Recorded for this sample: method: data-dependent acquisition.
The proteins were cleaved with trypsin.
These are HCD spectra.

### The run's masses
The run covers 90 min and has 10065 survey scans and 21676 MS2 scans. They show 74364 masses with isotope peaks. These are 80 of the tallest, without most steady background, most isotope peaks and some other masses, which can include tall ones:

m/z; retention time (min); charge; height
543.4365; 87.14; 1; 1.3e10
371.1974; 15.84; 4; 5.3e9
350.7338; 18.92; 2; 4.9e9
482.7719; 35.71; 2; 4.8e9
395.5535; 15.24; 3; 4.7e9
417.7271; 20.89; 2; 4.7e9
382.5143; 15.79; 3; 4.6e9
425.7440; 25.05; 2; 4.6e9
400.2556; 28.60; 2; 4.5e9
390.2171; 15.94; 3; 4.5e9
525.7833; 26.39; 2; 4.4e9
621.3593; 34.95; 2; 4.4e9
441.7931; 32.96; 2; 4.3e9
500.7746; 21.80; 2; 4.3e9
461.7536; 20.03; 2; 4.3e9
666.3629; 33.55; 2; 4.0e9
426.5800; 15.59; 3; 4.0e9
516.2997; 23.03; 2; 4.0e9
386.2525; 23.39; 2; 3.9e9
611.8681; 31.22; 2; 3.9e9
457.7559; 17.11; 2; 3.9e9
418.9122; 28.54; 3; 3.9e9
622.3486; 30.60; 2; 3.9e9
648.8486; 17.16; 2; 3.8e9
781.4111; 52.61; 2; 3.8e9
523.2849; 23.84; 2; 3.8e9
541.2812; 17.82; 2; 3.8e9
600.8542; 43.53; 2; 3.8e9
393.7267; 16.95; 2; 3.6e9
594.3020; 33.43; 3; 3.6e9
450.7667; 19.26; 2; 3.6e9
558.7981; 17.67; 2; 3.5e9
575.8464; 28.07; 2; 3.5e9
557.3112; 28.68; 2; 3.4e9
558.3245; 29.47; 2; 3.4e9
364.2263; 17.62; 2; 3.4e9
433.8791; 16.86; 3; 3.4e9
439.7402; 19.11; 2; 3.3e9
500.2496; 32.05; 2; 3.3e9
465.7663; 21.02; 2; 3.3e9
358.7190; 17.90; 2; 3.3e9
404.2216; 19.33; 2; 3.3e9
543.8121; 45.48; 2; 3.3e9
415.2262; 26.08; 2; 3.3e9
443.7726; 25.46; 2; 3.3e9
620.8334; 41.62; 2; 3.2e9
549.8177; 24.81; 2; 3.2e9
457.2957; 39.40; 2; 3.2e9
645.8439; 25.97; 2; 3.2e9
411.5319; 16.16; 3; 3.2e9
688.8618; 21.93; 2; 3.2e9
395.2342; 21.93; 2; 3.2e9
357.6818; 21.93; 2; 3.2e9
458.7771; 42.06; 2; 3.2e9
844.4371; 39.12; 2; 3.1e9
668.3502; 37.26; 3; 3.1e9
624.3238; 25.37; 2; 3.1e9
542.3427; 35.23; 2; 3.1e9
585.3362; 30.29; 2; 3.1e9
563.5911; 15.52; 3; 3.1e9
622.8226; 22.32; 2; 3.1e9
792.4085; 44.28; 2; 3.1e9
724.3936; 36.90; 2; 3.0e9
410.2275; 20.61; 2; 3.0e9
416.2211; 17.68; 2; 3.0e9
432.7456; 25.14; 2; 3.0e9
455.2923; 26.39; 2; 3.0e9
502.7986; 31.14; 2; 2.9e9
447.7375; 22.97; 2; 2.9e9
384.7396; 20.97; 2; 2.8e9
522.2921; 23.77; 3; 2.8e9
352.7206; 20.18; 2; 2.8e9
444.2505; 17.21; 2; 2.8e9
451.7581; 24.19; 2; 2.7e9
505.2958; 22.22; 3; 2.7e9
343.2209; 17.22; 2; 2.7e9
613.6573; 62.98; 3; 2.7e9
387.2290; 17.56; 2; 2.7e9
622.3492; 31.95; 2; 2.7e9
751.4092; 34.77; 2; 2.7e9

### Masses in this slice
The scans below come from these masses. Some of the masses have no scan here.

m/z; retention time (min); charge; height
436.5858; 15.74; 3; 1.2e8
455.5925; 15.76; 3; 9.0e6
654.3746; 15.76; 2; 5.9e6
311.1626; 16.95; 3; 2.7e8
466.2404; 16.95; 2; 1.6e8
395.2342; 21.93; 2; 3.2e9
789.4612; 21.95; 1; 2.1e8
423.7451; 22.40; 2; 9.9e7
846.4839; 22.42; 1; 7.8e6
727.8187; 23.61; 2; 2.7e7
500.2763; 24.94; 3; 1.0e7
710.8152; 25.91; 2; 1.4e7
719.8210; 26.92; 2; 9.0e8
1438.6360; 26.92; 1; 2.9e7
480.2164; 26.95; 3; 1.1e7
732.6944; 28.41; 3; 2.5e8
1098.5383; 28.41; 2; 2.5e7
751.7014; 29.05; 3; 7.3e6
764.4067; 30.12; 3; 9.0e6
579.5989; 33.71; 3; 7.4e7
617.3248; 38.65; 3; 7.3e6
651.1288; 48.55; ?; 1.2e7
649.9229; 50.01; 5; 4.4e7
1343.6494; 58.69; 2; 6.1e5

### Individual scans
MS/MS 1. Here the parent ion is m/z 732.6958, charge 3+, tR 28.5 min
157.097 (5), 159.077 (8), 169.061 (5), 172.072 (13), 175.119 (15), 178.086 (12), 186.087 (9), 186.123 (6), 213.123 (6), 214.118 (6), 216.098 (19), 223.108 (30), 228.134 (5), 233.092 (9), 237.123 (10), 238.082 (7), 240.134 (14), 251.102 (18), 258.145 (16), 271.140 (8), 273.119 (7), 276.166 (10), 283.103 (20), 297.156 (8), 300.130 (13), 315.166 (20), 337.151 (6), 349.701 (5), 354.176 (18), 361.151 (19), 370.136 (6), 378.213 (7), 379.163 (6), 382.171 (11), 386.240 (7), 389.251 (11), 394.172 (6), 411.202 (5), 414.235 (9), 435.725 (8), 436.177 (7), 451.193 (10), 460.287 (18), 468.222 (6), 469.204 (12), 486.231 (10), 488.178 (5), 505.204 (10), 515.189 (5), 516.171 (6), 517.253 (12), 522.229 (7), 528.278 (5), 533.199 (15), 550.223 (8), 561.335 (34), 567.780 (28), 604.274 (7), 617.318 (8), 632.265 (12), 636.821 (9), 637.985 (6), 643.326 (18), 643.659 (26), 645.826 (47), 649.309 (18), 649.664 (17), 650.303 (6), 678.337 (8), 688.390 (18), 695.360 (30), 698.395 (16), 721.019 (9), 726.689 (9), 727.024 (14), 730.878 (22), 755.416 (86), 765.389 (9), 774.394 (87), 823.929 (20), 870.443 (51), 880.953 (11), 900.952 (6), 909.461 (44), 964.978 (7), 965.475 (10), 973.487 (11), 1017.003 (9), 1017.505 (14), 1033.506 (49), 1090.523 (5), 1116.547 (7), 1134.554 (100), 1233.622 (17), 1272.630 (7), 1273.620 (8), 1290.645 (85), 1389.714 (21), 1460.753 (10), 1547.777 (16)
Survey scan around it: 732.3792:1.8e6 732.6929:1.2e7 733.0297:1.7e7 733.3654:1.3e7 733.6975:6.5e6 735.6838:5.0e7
Labelled peaks: 157.097 = internal-VG, 159.077 = internal-SA, 172.072 = internal-GN, 175.119 = y1, 186.087 = internal-QG, 186.123 = y3-18^2, 214.118 = internal-NV, 216.098 = internal-SQ, 223.108 = a2, 228.134 = internal-AVG, 233.092 = b2-18, 240.134 = internal-VSA-18, 251.102 = b2, 258.145 = internal-VSA, 271.140 = internal-GNV, 273.119 = internal-SQG, 276.166 = y2, 300.130 = internal-QGN, 315.166 = internal-SAVG, 349.701 = y6^2, 361.151 = b3-18, 378.213 = y7^2, 379.163 = b3, 389.251 = y3, 435.725 = y8^2, 460.287 = y4, 517.253 = y9^2, 522.229 = a5, 533.199 = b5-17, 550.223 = b5, 561.335 = y5, 567.780 = y10^2, 617.318 = y11^2, 632.265 = b6-17, 636.821 = y12-18^2, 645.826 = y12^2, 678.337 = y20^3, 695.360 = y13^2, 698.395 = y6, 726.689 = parent-18^3, 727.024 = parent-17^3, 730.878 = y14^2, 755.416 = y7, 765.389 = y15-18^2, 774.394 = y15^2, 823.929 = y16^2, 870.443 = y8, 880.953 = y17^2, 900.952 = y18-17^2, 909.461 = y18^2, 964.978 = y19-17^2, 965.475 = y19-17^2 isotope, 973.487 = y19^2, 1017.003 = y20^2, 1017.505 = y20^2 isotope, 1033.506 = y9, 1116.547 = y10-18, 1134.554 = y10, 1233.622 = y11, 1272.630 = y12-18, 1273.620 = y12-17, 1290.645 = y12, 1389.714 = y13, 1460.753 = y14, 1547.777 = y15
ID: YSQGNVSAVGVTYDGHTALTR
Assignment confidence: 99%

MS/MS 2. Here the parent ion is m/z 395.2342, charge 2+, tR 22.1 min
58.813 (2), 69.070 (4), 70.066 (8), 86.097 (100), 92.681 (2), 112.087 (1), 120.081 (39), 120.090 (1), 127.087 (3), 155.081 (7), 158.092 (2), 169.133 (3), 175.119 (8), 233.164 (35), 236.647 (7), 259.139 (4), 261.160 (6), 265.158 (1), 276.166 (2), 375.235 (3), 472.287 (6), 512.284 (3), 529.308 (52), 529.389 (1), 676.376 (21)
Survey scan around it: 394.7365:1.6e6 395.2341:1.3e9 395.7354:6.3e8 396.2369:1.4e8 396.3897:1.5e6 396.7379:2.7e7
Labelled peaks: 70.066 = imm P, 86.097 = imm L/I, 112.087 = imm R-17, 120.081 = imm F, 127.087 = internal-GP-28, 155.081 = internal-GP, 158.092 = y1-17, 175.119 = y1, 233.164 = a2, 236.647 = y4^2, 259.139 = y2-17, 261.160 = b2, 265.158 = y5^2, 276.166 = y2, 375.235 = y3, 472.287 = y4, 512.284 = y5-17, 529.308 = y5, 676.376 = y6
ID: IFGPVTR
Assignment confidence: 99%

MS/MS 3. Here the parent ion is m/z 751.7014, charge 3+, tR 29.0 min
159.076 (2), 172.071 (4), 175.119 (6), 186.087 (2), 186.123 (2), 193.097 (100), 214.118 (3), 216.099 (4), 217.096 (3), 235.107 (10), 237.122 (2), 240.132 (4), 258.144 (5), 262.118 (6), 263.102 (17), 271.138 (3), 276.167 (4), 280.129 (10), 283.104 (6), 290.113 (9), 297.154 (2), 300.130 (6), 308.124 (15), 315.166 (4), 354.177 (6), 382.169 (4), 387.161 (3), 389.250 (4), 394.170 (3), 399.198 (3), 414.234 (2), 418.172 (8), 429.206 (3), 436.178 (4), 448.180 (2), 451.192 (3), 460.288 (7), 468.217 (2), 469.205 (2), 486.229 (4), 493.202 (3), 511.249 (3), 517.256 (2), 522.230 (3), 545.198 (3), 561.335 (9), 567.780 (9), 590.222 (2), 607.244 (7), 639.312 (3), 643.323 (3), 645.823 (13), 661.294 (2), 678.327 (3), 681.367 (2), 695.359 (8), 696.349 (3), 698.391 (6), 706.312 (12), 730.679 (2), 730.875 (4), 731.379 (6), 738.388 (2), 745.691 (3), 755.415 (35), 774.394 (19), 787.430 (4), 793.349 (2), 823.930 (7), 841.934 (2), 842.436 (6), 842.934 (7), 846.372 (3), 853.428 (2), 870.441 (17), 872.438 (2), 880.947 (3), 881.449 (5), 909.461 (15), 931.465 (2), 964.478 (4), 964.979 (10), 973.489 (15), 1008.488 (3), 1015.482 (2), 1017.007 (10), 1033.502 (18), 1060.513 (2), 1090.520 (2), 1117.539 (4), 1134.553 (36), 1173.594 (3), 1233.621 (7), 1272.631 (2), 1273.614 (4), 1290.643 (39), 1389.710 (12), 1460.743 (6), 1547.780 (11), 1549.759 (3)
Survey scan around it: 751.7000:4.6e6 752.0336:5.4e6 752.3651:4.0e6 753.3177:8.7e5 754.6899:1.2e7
Compared with scan 1, the neutral mass is about 57.02 Da heavier. Shared peaks include scan 1's y14^2, y15, y15^2, y16^2, y17^2, y18^2, y19^2 and y20^2. Moved by the same mass: scan 1's b2 to 308.124, b3 to 436.178, b5 to 607.244.
Labelled peaks: 159.076 = internal-SA, 172.071 = internal-GN, 175.119 = y1, 186.087 = internal-QG, 186.123 = y3-18^2, 193.097 = a1, 214.118 = internal-NV, 216.099 = internal-SQ, 240.132 = internal-VSA-18, 258.144 = internal-VSA, 271.138 = internal-GNV, 276.167 = y2, 280.129 = a2, 290.113 = b2-18, 300.130 = internal-QGN, 308.124 = b2, 315.166 = internal-SAVG, 387.161 = internal-SQGN, 389.250 = y3, 399.198 = internal-QGNV, 418.172 = b3-18, 436.178 = b3, 460.288 = y4, 493.202 = b4, 517.256 = y9^2, 561.335 = y5, 567.780 = y10^2, 590.222 = b5-17, 607.244 = b5, 645.823 = y12^2, 681.367 = y6-17, 695.359 = y13^2, 698.391 = y6, 706.312 = b6, 730.875 = y14^2, 731.379 = y14^2 isotope, 738.388 = y7-17, 745.691 = parent-18^3, 755.415 = y7, 774.394 = y15^2, 793.349 = b7, 823.930 = y16^2, 846.372 = b8-18, 870.441 = y8, 872.438 = y17-17^2, 880.947 = y17^2, 881.449 = y17^2 isotope, 909.461 = y18^2, 964.478 = y19-18^2, 964.979 = y19-17^2, 973.489 = y19^2, 1008.488 = y20-17^2, 1017.007 = y20^2, 1033.502 = y9, 1134.553 = y10, 1233.621 = y11, 1272.631 = y12-18, 1273.614 = y12-17, 1290.643 = y12, 1389.710 = y13, 1460.743 = y14, 1547.780 = y15
ID: (+57.02)-YSQGNVSAVGVTYDGHTALTR
Assignment confidence: 85%
Alternative assignments: other [15%]

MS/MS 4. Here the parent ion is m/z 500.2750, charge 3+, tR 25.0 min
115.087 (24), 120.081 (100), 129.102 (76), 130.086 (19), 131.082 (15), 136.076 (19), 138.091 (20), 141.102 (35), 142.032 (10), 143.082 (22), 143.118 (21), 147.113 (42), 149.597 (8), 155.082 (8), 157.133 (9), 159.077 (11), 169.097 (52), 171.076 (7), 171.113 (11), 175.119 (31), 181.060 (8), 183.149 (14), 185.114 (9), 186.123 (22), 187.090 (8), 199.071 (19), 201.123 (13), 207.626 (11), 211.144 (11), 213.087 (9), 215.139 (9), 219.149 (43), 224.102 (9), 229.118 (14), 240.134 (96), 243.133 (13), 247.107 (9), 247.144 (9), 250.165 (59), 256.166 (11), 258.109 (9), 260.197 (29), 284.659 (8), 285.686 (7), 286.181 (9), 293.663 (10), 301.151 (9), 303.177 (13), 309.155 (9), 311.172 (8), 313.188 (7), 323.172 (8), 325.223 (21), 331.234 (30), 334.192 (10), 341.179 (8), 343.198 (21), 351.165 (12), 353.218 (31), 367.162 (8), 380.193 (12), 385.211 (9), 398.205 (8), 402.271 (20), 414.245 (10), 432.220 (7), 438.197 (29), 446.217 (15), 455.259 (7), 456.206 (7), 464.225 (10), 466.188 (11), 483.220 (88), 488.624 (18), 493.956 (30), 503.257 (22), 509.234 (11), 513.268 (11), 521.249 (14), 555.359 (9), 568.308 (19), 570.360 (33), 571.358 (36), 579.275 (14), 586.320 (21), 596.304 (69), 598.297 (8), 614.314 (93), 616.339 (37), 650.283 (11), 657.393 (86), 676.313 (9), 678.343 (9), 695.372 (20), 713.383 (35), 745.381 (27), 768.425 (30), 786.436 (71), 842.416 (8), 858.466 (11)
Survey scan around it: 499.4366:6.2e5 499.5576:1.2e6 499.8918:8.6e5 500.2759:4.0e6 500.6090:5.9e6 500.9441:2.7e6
Labelled peaks: 129.102 = y1-18, 130.086 = y1-17, 147.113 = y1, 159.077 = a1, 240.134 = internal-APA, 250.165 = y5^2, 256.166 = internal-AAL, 258.109 = b2, 260.197 = y2, 285.686 = y6^2, 311.172 = internal-APAA, 331.234 = y3, 353.218 = internal-PAAL, 385.211 = y8-17^2, 402.271 = y4, 483.220 = b4-18, 570.360 = y6, 586.320 = a5, 596.304 = b5-18, 614.314 = b5, 657.393 = y7, 695.372 = b6-18, 713.383 = b6, 768.425 = y8-18, 786.436 = y8
ID: (+57.02)-EAKDLVESAPAALK
Assignment confidence: 55%
Alternative assignments: E(+57.02)AKDLVESAPAALK [5%]; EAKD(+57.02)LVESAPAALK [5%]; other [35%]
Same sequence; the site is what is uncertain.

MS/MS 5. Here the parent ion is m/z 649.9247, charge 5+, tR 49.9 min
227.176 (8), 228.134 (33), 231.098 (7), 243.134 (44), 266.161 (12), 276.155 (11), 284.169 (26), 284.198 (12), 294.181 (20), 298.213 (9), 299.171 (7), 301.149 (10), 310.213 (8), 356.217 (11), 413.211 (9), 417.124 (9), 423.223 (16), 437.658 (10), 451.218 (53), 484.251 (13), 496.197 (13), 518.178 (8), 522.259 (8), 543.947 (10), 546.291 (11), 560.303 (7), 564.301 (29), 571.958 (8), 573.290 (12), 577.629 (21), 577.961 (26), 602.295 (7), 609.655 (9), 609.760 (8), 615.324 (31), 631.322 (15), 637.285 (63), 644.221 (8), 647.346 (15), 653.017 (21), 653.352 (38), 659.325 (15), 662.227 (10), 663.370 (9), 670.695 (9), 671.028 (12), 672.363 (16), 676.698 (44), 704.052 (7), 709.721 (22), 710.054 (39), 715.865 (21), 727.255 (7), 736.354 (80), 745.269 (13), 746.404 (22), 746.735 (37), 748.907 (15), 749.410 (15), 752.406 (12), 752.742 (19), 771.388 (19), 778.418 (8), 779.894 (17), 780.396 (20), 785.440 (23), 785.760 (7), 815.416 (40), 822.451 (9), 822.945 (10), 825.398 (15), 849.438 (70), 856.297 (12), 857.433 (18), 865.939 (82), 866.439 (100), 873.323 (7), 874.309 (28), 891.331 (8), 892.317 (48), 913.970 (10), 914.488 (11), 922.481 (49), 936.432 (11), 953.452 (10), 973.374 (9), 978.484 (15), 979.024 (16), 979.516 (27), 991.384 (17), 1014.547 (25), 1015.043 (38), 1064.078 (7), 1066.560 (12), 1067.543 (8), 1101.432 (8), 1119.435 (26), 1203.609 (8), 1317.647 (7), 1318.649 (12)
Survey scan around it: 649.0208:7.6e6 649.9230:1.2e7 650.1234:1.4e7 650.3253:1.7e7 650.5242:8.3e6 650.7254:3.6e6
Labelled peaks: 227.176 = internal-LL, 228.134 = internal-VQ, 231.098 = internal-TE, 266.161 = y2-18, 284.169 = y2, 284.198 = internal-VAL, 298.213 = internal-ALL, 299.171 = internal-QVA, 301.149 = internal-TAQ, 413.211 = y3, 484.251 = y4, 518.178 = b5, 543.947 = y14^3, 577.629 = y15^3, 577.961 = y15^3 isotope, 602.295 = y10^2, 615.324 = y16^3, 631.322 = y5, 644.221 = b7-18, 653.017 = y17^3, 653.352 = y17^3 isotope, 659.325 = y11^2, 662.227 = b7, 676.698 = y18^3, 709.721 = y19^3, 710.054 = y19^3 isotope, 715.865 = y12^2, 745.269 = b8-18, 752.406 = y20^3, 752.742 = y20^3 isotope, 771.388 = y13-17^2, 779.894 = y13^2, 780.396 = y13^2 isotope, 785.440 = y21^3, 815.416 = y14^2, 825.398 = y7, 857.433 = y15-17^2, 865.939 = y15^2, 866.439 = y15^2 isotope, 874.309 = b9-18, 892.317 = b9, 913.970 = y16-17^2, 922.481 = y16^2, 936.432 = y8-17, 953.452 = y8, 973.374 = b10-18, 979.024 = y17^2, 991.384 = b10, 1014.547 = y18^2, 1015.043 = y18^2 isotope, 1064.078 = y19^2, 1066.560 = y9, 1101.432 = b11-18, 1119.435 = b11, 1203.609 = y10, 1317.647 = y11
ID: (+43.01)-GTNDSGSTEVQVALLTAQINHLQGHFAEHK
Assignment confidence: 40%
Alternative assignments: DANDTGSTEVQVALLTAQINHLQGHFAEHK via the M+1 peak [15%]; other [45%]
Another sequence also explains some of the peaks.

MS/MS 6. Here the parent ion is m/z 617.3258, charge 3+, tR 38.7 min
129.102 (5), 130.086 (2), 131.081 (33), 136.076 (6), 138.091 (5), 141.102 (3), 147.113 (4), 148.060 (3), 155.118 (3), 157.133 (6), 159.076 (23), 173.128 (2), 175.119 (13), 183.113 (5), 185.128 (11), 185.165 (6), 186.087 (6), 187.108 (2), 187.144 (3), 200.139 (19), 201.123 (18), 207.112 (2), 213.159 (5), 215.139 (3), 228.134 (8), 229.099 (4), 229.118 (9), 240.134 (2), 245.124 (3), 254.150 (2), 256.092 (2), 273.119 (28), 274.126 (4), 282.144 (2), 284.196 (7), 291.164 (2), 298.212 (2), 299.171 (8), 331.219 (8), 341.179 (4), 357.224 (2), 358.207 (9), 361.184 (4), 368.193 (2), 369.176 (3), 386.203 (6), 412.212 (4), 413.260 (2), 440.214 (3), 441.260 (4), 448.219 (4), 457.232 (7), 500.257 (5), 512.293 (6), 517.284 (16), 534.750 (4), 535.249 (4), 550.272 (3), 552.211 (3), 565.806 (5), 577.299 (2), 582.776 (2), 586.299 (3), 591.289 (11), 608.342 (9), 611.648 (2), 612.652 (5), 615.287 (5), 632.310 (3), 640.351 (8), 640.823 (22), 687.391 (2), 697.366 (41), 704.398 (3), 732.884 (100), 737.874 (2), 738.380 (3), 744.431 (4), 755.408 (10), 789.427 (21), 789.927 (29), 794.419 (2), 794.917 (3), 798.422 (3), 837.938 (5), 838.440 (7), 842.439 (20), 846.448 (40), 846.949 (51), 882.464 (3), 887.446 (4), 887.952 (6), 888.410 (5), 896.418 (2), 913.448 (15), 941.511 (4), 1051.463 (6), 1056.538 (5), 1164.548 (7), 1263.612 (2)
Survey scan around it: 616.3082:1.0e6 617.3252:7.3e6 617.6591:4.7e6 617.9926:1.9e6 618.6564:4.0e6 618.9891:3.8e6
Labelled peaks: 129.102 = y1-18, 130.086 = y1-17, 147.113 = y1, 413.260 = a4, 441.260 = b4, 448.219 = b9-18^2, 457.232 = b9^2, 512.293 = b5, 550.272 = b11^2, 577.299 = y11^2, 611.648 = parent-17^3, 640.351 = b6, 697.366 = b7, 798.422 = b8, 838.440 = y8, 896.418 = b9-17, 913.448 = b9
ID: NRGLAQGTDVSFGT(-18.01)FGLK
Assignment confidence: 25%
Alternative assignments: NRGLAQGTDVS(-18.01)FGTFGLK [5%]; other [70%]
Same sequence; the site is what is uncertain.

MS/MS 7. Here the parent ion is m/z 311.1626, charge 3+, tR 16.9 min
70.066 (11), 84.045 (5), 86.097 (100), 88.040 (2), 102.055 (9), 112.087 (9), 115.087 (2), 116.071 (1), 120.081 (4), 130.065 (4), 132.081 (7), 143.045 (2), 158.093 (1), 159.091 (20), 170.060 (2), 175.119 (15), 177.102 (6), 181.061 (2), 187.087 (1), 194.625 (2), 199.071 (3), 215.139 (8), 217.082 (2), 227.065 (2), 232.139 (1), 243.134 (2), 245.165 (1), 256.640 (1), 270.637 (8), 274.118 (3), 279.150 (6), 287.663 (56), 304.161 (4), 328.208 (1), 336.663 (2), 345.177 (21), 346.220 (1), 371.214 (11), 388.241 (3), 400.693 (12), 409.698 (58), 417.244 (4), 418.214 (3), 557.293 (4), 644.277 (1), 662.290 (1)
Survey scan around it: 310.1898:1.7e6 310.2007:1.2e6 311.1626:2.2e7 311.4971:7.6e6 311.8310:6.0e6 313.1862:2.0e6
Labelled peaks: 84.045 = imm E-18, 86.097 = imm L/I, 88.040 = imm D, 102.055 = imm E, 112.087 = imm R-17, 158.093 = y1-17, 159.091 = imm W, 175.119 = y1, 194.625 = y3^2, 215.139 = a2, 243.134 = b2, 279.150 = y4-17^2, 287.663 = y4^2, 336.663 = y5-17^2, 345.177 = y5^2, 371.214 = y3-17, 388.241 = y3, 400.693 = y6-18^2, 409.698 = y6^2, 557.293 = y4-17
ID: LEDWGRR
Assignment confidence: 99%

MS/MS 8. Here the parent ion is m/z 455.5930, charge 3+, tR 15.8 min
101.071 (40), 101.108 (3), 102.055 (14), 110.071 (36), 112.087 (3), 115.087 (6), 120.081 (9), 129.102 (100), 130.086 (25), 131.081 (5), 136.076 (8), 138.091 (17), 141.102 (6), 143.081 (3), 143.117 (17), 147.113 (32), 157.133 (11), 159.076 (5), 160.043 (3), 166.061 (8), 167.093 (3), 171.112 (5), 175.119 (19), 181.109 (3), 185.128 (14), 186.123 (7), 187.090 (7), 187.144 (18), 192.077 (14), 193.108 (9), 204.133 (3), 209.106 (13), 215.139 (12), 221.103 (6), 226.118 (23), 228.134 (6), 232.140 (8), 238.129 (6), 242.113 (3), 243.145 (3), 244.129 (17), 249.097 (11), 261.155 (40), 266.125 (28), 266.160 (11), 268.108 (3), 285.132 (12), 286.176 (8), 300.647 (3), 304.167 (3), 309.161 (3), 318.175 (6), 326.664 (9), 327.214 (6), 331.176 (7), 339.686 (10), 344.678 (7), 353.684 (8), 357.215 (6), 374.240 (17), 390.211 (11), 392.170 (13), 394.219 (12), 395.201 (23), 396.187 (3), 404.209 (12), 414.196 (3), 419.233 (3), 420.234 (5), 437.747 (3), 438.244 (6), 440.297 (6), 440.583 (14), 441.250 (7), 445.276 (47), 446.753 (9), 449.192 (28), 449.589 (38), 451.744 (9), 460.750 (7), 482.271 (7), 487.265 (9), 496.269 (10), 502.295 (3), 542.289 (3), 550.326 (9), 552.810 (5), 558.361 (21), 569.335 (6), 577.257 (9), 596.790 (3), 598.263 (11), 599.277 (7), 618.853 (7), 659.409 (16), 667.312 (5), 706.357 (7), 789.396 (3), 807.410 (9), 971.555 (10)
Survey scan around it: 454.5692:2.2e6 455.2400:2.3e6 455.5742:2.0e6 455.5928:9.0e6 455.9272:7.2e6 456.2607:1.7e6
Labelled peaks: 101.108 = imm K, 110.071 = imm H, 129.102 = y1-18, 130.086 = y1-17, 131.081 = y2^2, 147.113 = y1, 157.133 = internal-IA-28, 159.076 = internal-SA, 185.128 = internal-IA, 187.144 = internal-TI-28, 215.139 = internal-TI, 228.134 = internal-LN, 238.129 = a2, 242.113 = internal-PGS, 243.145 = y2-18, 244.129 = y2-17, 261.155 = y2, 266.125 = b2, 286.176 = internal-ATI, 309.161 = b6-18^2, 344.678 = b7-18^2, 353.684 = b7^2, 357.215 = y3-17, 374.240 = y3, 394.219 = b3, 395.201 = b8-18^2, 404.209 = b8^2, 414.196 = internal-PGSAT, 420.234 = internal-H(+57.02)KP, 445.276 = y4, 449.589 = parent-18^3, 451.744 = b9-18^2, 460.750 = b9^2, 487.265 = b10-18^2, 496.269 = b10^2, 550.326 = y11^2, 552.810 = b11^2, 558.361 = y5, 659.409 = y6, 706.357 = b7, 789.396 = b8-18, 807.410 = b8, 971.555 = y10
ID: AH(+57.02)KPGSATIALNK
Assignment confidence: 50%
Alternative assignments: (+57.02)-AHKPGSATIALNK [30%]; other [20%]
Same sequence; the site is what is uncertain.

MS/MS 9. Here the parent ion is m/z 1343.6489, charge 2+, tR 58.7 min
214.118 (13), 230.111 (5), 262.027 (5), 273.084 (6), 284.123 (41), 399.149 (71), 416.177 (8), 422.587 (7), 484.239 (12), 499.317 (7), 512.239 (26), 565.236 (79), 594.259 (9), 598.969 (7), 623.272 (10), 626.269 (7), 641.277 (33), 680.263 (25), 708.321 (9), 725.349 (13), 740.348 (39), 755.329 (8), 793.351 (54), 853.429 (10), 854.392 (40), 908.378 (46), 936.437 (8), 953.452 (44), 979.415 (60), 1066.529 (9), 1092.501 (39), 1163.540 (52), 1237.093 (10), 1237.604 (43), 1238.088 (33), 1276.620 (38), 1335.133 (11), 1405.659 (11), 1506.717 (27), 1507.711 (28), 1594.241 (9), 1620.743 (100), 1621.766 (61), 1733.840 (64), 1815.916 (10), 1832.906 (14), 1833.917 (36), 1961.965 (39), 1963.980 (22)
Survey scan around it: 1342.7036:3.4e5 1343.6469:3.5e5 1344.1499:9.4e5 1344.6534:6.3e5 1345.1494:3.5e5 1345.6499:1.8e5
Labelled peaks: 214.118 = b2, 284.123 = internal-PAD, 399.149 = internal-PADD, 512.239 = internal-PADDI, 565.236 = y4, 594.259 = b6-18, 641.277 = internal-PADDIE, 680.263 = y5, 708.321 = b7-17, 725.349 = b7, 793.351 = y6, 854.392 = b8, 908.378 = y7, 936.437 = b9-17, 953.452 = b9, 979.415 = y8, 1066.529 = b10, 1092.501 = y9, 1163.540 = y10, 1237.093 = y22^2, 1276.620 = y11, 1335.133 = parent-17^2, 1405.659 = y12, 1506.717 = y13, 1507.711 = y13 isotope, 1620.743 = y14, 1733.840 = y15, 1832.906 = y16, 1961.965 = y17
ID: VNPADDIEVINTELALADLDTC(+57.02)ER
Assignment confidence: 99%

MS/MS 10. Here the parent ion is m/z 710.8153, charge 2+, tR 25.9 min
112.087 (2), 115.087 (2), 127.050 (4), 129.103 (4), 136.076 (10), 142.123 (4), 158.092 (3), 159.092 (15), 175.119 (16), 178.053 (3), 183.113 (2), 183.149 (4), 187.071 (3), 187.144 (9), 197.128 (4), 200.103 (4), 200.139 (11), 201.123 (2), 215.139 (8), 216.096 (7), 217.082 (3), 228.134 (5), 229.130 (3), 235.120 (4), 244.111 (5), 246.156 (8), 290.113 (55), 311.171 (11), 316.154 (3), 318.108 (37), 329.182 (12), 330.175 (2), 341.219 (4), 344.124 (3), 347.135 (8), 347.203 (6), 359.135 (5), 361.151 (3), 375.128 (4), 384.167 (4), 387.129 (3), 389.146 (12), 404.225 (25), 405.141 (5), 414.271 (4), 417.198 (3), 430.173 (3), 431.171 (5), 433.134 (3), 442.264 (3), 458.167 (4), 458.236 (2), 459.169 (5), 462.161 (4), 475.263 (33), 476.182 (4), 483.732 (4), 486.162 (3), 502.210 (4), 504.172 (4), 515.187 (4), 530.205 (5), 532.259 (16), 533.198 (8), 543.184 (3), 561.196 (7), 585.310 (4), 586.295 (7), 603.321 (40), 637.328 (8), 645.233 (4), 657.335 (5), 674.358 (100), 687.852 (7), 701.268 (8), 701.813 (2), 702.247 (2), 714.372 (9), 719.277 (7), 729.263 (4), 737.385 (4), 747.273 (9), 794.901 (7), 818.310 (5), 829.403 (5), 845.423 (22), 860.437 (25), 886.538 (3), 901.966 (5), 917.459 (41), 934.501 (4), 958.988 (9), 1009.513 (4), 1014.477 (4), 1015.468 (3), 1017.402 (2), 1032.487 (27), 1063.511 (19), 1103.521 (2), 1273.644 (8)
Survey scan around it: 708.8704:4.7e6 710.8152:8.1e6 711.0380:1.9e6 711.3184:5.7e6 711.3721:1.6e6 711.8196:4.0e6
Labelled peaks: 112.087 = imm R-17, 127.050 = a2, 136.076 = imm Y, 158.092 = y1-17, 159.092 = imm W, 175.119 = y1, 187.071 = internal-AD, 200.103 = internal-AQ, 229.130 = y2-17, 246.156 = y2, 290.113 = a3, 318.108 = b3, 330.175 = y3-17, 347.203 = y3, 359.135 = internal-DGW, 361.151 = a4, 389.146 = b4, 404.225 = y4, 430.173 = internal-ADGW, 458.236 = y5-17, 475.263 = y5, 486.162 = b5-18, 504.172 = b5, 533.198 = a6, 543.184 = b6-18, 561.196 = b6, 585.310 = y6-18, 586.295 = y6-17, 603.321 = y6, 657.335 = y7-17, 674.358 = y7, 701.813 = parent-18^2, 719.277 = a7, 729.263 = b7-18, 747.273 = b7, 818.310 = b8, 860.437 = y8, 917.459 = y9, 1014.477 = y10-18, 1015.468 = y10-17, 1017.402 = b10, 1032.487 = y10, 1103.521 = y11
ID: D(-18.01)GYADGWAQAGTAR
Assignment confidence: 85%
Alternative assignments: other [15%]

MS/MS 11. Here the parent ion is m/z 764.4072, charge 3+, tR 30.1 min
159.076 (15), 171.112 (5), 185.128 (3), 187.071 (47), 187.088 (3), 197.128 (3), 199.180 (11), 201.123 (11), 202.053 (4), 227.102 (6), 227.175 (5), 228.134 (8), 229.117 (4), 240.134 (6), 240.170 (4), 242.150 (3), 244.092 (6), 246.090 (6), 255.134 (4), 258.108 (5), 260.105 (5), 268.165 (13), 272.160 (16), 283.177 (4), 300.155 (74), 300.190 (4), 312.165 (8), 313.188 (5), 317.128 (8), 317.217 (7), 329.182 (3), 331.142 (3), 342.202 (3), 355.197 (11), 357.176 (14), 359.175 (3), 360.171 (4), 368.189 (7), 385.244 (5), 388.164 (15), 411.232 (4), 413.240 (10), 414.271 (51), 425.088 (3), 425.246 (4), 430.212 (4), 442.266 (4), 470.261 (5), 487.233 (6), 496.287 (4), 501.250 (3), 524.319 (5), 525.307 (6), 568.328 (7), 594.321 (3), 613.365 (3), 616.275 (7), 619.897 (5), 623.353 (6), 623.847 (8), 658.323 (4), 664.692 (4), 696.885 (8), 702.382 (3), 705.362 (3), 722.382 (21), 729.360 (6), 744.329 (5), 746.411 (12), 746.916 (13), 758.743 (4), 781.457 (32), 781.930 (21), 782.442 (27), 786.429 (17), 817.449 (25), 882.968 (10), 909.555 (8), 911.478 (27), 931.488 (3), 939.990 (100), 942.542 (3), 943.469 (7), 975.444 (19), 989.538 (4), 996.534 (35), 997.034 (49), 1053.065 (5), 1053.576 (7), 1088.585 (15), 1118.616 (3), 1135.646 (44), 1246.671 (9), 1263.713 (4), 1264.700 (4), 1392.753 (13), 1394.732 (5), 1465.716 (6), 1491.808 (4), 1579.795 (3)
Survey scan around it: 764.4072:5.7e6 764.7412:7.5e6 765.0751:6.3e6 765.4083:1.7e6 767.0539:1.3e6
Labelled peaks: 159.076 = a2, 171.112 = internal-LG, 187.071 = b2, 199.180 = internal-IL-28, 201.123 = internal-VE-28, 227.102 = internal-PE, 227.175 = internal-IL, 228.134 = internal-LGG, 229.117 = internal-VE, 240.134 = internal-PAA, 240.170 = internal-PK(+42.01)-28, 242.150 = internal-AAV, 246.090 = internal-GGM, 258.108 = internal-EQ, 260.105 = internal-GMA, 268.165 = internal-PK(+42.01), 272.160 = a3, 300.155 = b3, 300.190 = y2-17, 317.128 = internal-GGMA, 317.217 = y2, 331.142 = internal-GMAA, 355.197 = internal-PEK, 357.176 = internal-VEQ, 359.175 = internal-LGGM, 385.244 = a4, 413.240 = b4, 414.271 = y3, 442.266 = a5, 470.261 = b5, 524.319 = y4-18, 525.307 = y4-17, 568.328 = y10^2, 594.321 = internal-PEKPAA, 613.365 = y5, 623.353 = y11-18^2, 623.847 = y11-17^2, 658.323 = b7, 664.692 = y19^3, 696.885 = y12^2, 702.382 = y20^3, 729.360 = b8, 746.411 = y13^2, 746.916 = y13^2 isotope, 781.457 = y7, 781.930 = y14^2, 817.449 = y15^2, 882.968 = y16^2, 909.555 = y8, 911.478 = y17^2, 939.990 = y18^2, 996.534 = y19^2, 997.034 = y19^2 isotope, 1053.065 = y20^2, 1118.616 = y10-17, 1135.646 = y10, 1246.671 = y11-17, 1263.713 = y11, 1392.753 = y12, 1491.808 = y13
ID: GEILGGMAAVEQPEKPAAQPK(+42.01)K
Assignment confidence: 80%
Alternative assignments: GEILGGMAAVEQPEKPAAQPKK(+42.01) [10%]
Same sequence; the site is what is uncertain.

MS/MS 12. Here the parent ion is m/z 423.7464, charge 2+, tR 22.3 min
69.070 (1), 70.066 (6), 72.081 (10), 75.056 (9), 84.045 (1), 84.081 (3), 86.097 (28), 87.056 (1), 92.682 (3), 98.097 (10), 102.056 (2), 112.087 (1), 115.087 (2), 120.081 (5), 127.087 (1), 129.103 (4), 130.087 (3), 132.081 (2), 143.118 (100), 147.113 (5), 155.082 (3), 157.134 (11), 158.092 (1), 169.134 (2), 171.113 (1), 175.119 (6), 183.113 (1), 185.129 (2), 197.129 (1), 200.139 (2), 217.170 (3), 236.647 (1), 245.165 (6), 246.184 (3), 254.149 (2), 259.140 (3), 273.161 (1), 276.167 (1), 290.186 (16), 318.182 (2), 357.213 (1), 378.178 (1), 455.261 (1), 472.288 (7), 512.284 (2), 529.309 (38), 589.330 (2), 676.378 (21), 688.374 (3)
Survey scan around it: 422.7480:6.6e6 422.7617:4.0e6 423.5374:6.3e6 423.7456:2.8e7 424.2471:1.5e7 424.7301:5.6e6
Against scan 2, the neutral mass is about 57.02 Da heavier. Recurring here: scan 2's y1, y2, y4, y4^2, y5 and y6. Shifted by that mass: that scan's b2 to 318.182.
Labelled peaks: 70.066 = imm P, 72.081 = imm V, 86.097 = imm L/I, 112.087 = imm R-17, 120.081 = imm F, 127.087 = internal-GP-28, 143.118 = a1, 155.082 = internal-GP, 158.092 = y1-17, 169.134 = internal-PV-28, 171.113 = b1, 175.119 = y1, 197.129 = internal-PV, 236.647 = y4^2, 254.149 = internal-GPV, 259.140 = y2-17, 276.167 = y2, 290.186 = a2, 318.182 = b2, 455.261 = y4-17, 472.288 = y4, 512.284 = y5-17, 529.309 = y5, 676.378 = y6
ID: (+57.02)-IFGPVTR
Assignment confidence: 85%
Alternative assignments: other [15%]

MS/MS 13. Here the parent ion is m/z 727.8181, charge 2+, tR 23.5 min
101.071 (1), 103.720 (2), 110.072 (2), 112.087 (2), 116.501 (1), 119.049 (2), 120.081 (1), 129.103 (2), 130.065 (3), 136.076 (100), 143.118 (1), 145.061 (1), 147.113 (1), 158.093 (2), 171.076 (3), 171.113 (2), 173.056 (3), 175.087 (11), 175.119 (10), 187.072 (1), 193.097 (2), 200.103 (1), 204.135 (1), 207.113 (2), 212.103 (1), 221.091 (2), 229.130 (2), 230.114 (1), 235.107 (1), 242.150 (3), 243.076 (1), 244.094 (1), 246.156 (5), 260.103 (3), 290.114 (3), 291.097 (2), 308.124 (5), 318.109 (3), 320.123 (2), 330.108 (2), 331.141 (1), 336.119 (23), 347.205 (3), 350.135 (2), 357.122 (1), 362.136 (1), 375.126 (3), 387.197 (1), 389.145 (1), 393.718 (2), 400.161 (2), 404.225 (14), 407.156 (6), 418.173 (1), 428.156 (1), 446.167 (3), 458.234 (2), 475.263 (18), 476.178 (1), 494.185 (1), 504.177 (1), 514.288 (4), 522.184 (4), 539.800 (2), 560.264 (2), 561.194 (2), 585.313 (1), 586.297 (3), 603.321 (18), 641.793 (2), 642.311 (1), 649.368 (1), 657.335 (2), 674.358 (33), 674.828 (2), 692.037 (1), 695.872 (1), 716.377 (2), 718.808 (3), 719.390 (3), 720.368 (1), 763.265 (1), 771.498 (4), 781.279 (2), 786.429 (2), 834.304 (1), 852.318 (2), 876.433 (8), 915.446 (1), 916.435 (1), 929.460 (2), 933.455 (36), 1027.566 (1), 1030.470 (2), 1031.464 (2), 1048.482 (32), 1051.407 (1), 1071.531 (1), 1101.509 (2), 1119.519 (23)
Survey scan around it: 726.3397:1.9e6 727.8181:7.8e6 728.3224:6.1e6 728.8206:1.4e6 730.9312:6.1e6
Relative to scan 10, the neutral mass is about 34.01 Da heavier. The peaks in common include scan 10's y1, y2, y3, y4, y5, y6 and y7. Shifted by that mass: that scan's b7 to 781.279, b8 to 852.318, b10 to 1051.407.
Labelled peaks: 101.071 = imm Q, 112.087 = imm R-17, 136.076 = imm Y, 145.061 = a2, 158.093 = y1-17, 173.056 = b2, 175.119 = y1, 187.072 = internal-AD, 193.097 = internal-GY-28, 200.103 = internal-AQ, 207.113 = internal-YA-28, 212.103 = internal-AGT-18, 221.091 = internal-GY, 229.130 = y2-17, 230.114 = internal-AGT, 235.107 = internal-YA, 244.094 = internal-ADG, 246.156 = y2, 260.103 = internal-GW(+15.99), 308.124 = a3, 318.109 = b3-18, 331.141 = internal-GW(+15.99)A, 336.119 = b3, 347.205 = y3, 350.135 = internal-YAD, 387.197 = y4-17, 389.145 = b4-18, 404.225 = y4, 407.156 = b4, 446.167 = internal-ADGW(+15.99), 458.234 = y5-17, 475.263 = y5, 494.185 = a5, 504.177 = b5-18, 522.184 = b5, 560.264 = y11^2, 561.194 = b6-18, 585.313 = y6-18, 586.297 = y6-17, 603.321 = y6, 641.793 = y12^2, 657.335 = y7-17, 674.358 = y7, 718.808 = parent-18^2, 763.265 = b7-18, 781.279 = b7, 834.304 = b8-18, 852.318 = b8, 876.433 = y8, 915.446 = y9-18, 916.435 = y9-17, 933.455 = y9, 1030.470 = y10-18, 1031.464 = y10-17, 1048.482 = y10, 1051.407 = b10, 1101.509 = y11-18, 1119.519 = y11
ID: DGYADGW(+15.99)AQAGTAR
Assignment confidence: 90%

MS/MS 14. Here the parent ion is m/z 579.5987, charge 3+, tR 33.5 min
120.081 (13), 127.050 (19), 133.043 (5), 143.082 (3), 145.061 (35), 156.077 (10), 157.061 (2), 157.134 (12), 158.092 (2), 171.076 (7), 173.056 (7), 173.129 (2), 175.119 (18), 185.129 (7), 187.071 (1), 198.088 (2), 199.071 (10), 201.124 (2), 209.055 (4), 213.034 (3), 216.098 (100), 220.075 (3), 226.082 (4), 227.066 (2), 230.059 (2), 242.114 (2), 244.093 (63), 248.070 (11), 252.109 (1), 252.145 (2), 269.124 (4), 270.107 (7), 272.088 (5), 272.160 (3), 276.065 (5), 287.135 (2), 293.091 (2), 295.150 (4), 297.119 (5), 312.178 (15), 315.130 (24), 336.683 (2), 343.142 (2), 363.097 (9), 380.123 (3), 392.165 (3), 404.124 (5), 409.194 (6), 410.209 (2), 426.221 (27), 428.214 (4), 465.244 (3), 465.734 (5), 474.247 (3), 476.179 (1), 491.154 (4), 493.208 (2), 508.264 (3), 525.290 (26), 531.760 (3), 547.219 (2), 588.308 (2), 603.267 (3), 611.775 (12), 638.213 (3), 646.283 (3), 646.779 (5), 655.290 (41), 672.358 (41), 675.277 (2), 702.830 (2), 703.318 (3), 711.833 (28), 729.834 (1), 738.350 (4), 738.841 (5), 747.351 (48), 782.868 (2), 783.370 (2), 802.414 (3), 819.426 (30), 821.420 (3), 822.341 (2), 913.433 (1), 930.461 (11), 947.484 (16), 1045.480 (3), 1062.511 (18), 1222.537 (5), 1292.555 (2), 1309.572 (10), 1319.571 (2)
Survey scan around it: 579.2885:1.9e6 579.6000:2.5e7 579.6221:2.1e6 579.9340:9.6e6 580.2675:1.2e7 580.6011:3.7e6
Labelled peaks: 120.081 = imm F, 133.043 = imm C(cam), 143.082 = internal-AA, 145.061 = a1, 157.134 = internal-AL-28, 158.092 = y1-17, 173.056 = b1, 173.129 = internal-LS-28, 175.119 = y1, 185.129 = internal-AL, 201.124 = internal-LS, 216.098 = a2, 220.075 = internal-SC(+57.02)-28, 226.082 = b2-18, 230.059 = internal-SC(+57.02)-18, 244.093 = b2, 248.070 = internal-SC(+57.02), 252.109 = internal-NH, 272.160 = internal-ALS, 276.065 = internal-C(+57.02)D, 287.135 = a3, 295.150 = y2-17, 297.119 = b3-18, 312.178 = y2, 315.130 = b3, 336.683 = y5^2, 363.097 = internal-SC(+57.02)D, 404.124 = internal-C(+57.02)DQ, 409.194 = y3-17, 426.221 = y3, 428.214 = b4, 465.734 = y7-17^2, 474.247 = y7^2, 476.179 = internal-LSC(+57.02)D, 491.154 = internal-SC(+57.02)DQ, 508.264 = y4-17, 525.290 = y4, 531.760 = y8^2, 603.267 = y9-17^2, 611.775 = y9^2, 646.283 = y10-18^2, 646.779 = y10-17^2, 655.290 = y10^2, 672.358 = y5, 675.277 = b6, 702.830 = y11-18^2, 703.318 = y11-17^2, 711.833 = y11^2, 738.350 = y12-18^2, 738.841 = y12-17^2, 747.351 = y12^2, 782.868 = y13^2, 783.370 = y13^2 isotope, 819.426 = y6, 930.461 = y7-17, 947.484 = y7, 1045.480 = y8-17, 1062.511 = y8, 1222.537 = y9, 1292.555 = y10-17, 1309.572 = y10
ID: (+57.02)-DAALSC(+57.02)DQFFVNHR
Assignment confidence: 65%
Alternative assignments: D(+57.02)AALSC(+57.02)DQFFVNHR [25%]
Same sequence; the site is what is uncertain.

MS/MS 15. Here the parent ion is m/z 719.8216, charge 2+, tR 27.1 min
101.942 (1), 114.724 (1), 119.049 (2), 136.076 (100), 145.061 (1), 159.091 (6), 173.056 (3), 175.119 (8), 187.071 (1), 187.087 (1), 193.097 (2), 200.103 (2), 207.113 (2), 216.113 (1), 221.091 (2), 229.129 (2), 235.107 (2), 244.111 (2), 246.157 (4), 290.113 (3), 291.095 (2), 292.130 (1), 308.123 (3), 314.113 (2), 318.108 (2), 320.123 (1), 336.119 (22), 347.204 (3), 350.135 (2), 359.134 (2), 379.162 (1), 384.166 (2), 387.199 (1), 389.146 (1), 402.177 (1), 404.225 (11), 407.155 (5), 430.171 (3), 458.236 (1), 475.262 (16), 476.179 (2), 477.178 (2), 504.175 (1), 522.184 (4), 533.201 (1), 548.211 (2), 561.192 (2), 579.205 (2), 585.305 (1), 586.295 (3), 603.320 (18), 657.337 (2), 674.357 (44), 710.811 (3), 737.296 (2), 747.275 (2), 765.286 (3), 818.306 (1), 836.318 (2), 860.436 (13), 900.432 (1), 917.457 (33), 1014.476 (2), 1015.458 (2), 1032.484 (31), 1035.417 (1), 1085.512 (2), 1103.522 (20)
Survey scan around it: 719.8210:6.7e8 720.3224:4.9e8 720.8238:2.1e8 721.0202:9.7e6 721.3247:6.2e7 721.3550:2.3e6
Relative to scan 13, this peptide measures about 15.99 Da lighter. The peaks in common include that scan's b5, y1, y2, y3, y4, y5, y6 and y7. Shifted by that mass: that scan's b7 to 765.286, b8 to 836.318, b10 to 1035.417, y8 to 860.436, y9 to 917.457.
Labelled peaks: 136.076 = imm Y, 145.061 = a2, 159.091 = imm W, 173.056 = b2, 175.119 = y1, 187.071 = internal-AD, 193.097 = internal-GY-28, 200.103 = internal-AQ, 207.113 = internal-YA-28, 221.091 = internal-GY, 229.129 = y2-17, 235.107 = internal-YA, 246.157 = y2, 292.130 = internal-GYA, 308.123 = a3, 318.108 = b3-18, 336.119 = b3, 347.204 = y3, 350.135 = internal-YAD, 359.134 = internal-DGW, 379.162 = a4, 387.199 = y4-17, 389.146 = b4-18, 404.225 = y4, 407.155 = b4, 430.171 = internal-ADGW, 458.236 = y5-17, 475.262 = y5, 504.175 = b5-18, 522.184 = b5, 561.192 = b6-18, 579.205 = b6, 585.305 = y6-18, 586.295 = y6-17, 603.320 = y6, 657.337 = y7-17, 674.357 = y7, 710.811 = parent-18^2, 747.275 = b7-18, 765.286 = b7, 818.306 = b8-18, 836.318 = b8, 860.436 = y8, 900.432 = y9-17, 917.457 = y9, 1014.476 = y10-18, 1015.458 = y10-17, 1032.484 = y10, 1035.417 = b10, 1085.512 = y11-18, 1103.522 = y11
ID: DGYADGWAQAGTAR
Assignment confidence: 99%

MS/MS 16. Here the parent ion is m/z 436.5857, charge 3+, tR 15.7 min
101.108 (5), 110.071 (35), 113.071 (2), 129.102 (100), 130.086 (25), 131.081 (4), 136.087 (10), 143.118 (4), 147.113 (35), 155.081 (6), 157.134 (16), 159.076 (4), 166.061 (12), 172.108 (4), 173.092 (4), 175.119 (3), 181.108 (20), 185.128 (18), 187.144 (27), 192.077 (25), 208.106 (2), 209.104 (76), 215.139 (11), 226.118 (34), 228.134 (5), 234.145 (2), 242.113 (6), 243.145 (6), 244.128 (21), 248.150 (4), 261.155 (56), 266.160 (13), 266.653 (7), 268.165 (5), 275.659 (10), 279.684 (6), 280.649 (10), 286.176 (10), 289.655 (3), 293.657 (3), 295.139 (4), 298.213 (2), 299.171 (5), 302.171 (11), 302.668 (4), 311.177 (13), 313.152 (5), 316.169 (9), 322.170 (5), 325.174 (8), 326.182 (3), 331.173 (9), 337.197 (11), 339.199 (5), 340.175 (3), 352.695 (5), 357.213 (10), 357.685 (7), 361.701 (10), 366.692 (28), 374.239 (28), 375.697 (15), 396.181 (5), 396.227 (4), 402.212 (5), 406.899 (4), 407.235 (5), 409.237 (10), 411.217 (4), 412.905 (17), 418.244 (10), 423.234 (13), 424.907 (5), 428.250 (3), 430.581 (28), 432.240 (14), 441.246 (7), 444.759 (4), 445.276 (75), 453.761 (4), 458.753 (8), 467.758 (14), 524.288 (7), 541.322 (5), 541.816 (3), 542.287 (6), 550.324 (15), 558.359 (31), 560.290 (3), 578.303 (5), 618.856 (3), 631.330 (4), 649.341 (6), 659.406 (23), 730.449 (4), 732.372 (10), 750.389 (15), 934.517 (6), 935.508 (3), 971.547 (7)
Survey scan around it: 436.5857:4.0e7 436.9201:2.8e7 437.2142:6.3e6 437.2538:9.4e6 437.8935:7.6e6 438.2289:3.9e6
Labelled peaks: 101.108 = imm K, 110.071 = imm H, 129.102 = y1-18, 130.086 = y1-17, 131.081 = y2^2, 147.113 = y1, 155.081 = internal-PG, 157.134 = internal-IA-28, 159.076 = internal-SA, 173.092 = internal-AT, 181.108 = a2, 185.128 = internal-IA, 187.144 = internal-TI-28, 209.104 = b2, 215.139 = internal-TI, 228.134 = internal-LN, 242.113 = internal-PGS, 243.145 = y2-18, 244.128 = y2-17, 261.155 = y2, 266.160 = internal-HK, 268.165 = internal-ATI-18, 279.684 = y5^2, 280.649 = b6-18^2, 286.176 = internal-ATI, 289.655 = b6^2, 298.213 = internal-IAL, 299.171 = internal-ALN, 313.152 = internal-PGSA, 316.169 = b7-18^2, 325.174 = b7^2, 337.197 = b3, 357.213 = y3-17, 366.692 = b8-18^2, 374.239 = y3, 375.697 = b8^2, 409.237 = y8^2, 412.905 = y12^3, 423.234 = b9-18^2, 428.250 = y4-17, 430.581 = parent-18^3, 432.240 = b9^2, 445.276 = y4, 458.753 = b10-18^2, 467.758 = b10^2, 541.322 = y11-18^2, 541.816 = y11-17^2, 550.324 = y11^2, 558.359 = y5, 560.290 = b6-18, 578.303 = b6, 618.856 = y12^2, 631.330 = b7-18, 649.341 = b7, 659.406 = y6, 730.449 = y7, 732.372 = b8-18, 750.389 = b8, 934.517 = b10, 971.547 = y10
ID: AHKPGSATIALNK
Assignment confidence: 99%

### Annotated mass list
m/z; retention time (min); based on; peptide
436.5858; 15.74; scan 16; AHKPGSATIALNK
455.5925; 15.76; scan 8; AH(+57.02)KPGSATIALNK (uncertain)
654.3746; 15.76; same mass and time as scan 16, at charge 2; AHKPGSATIALNK
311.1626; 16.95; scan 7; LEDWGRR
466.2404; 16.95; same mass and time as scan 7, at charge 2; LEDWGRR
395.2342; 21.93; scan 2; IFGPVTR
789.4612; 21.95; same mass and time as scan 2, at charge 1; IFGPVTR
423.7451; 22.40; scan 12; (+57.02)-IFGPVTR
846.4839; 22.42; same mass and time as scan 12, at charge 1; (+57.02)-IFGPVTR
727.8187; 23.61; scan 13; DGYADGW(+15.99)AQAGTAR
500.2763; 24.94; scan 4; (+57.02)-EAKDLVESAPAALK (uncertain)
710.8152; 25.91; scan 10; D(-18.01)GYADGWAQAGTAR
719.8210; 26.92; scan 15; DGYADGWAQAGTAR
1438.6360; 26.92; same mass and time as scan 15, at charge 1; DGYADGWAQAGTAR
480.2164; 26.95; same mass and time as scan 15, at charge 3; DGYADGWAQAGTAR
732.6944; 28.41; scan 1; YSQGNVSAVGVTYDGHTALTR
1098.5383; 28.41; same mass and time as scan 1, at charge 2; YSQGNVSAVGVTYDGHTALTR
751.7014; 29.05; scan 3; (+57.02)-YSQGNVSAVGVTYDGHTALTR
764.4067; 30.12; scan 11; GEILGGMAAVEQPEKPAAQPK(+42.01)K (site uncertain)
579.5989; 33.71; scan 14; (+57.02)-DAALSC(+57.02)DQFFVNHR (site uncertain)
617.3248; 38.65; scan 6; NRGLAQGTDVSFGT(-18.01)FGLK (only a guess)
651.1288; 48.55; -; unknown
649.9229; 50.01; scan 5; (+43.01)-GTNDSGSTEVQVALLTAQINHLQGHFAEHK (only a guess)
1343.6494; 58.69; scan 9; VNPADDIEVINTELALADLDTC(+57.02)ER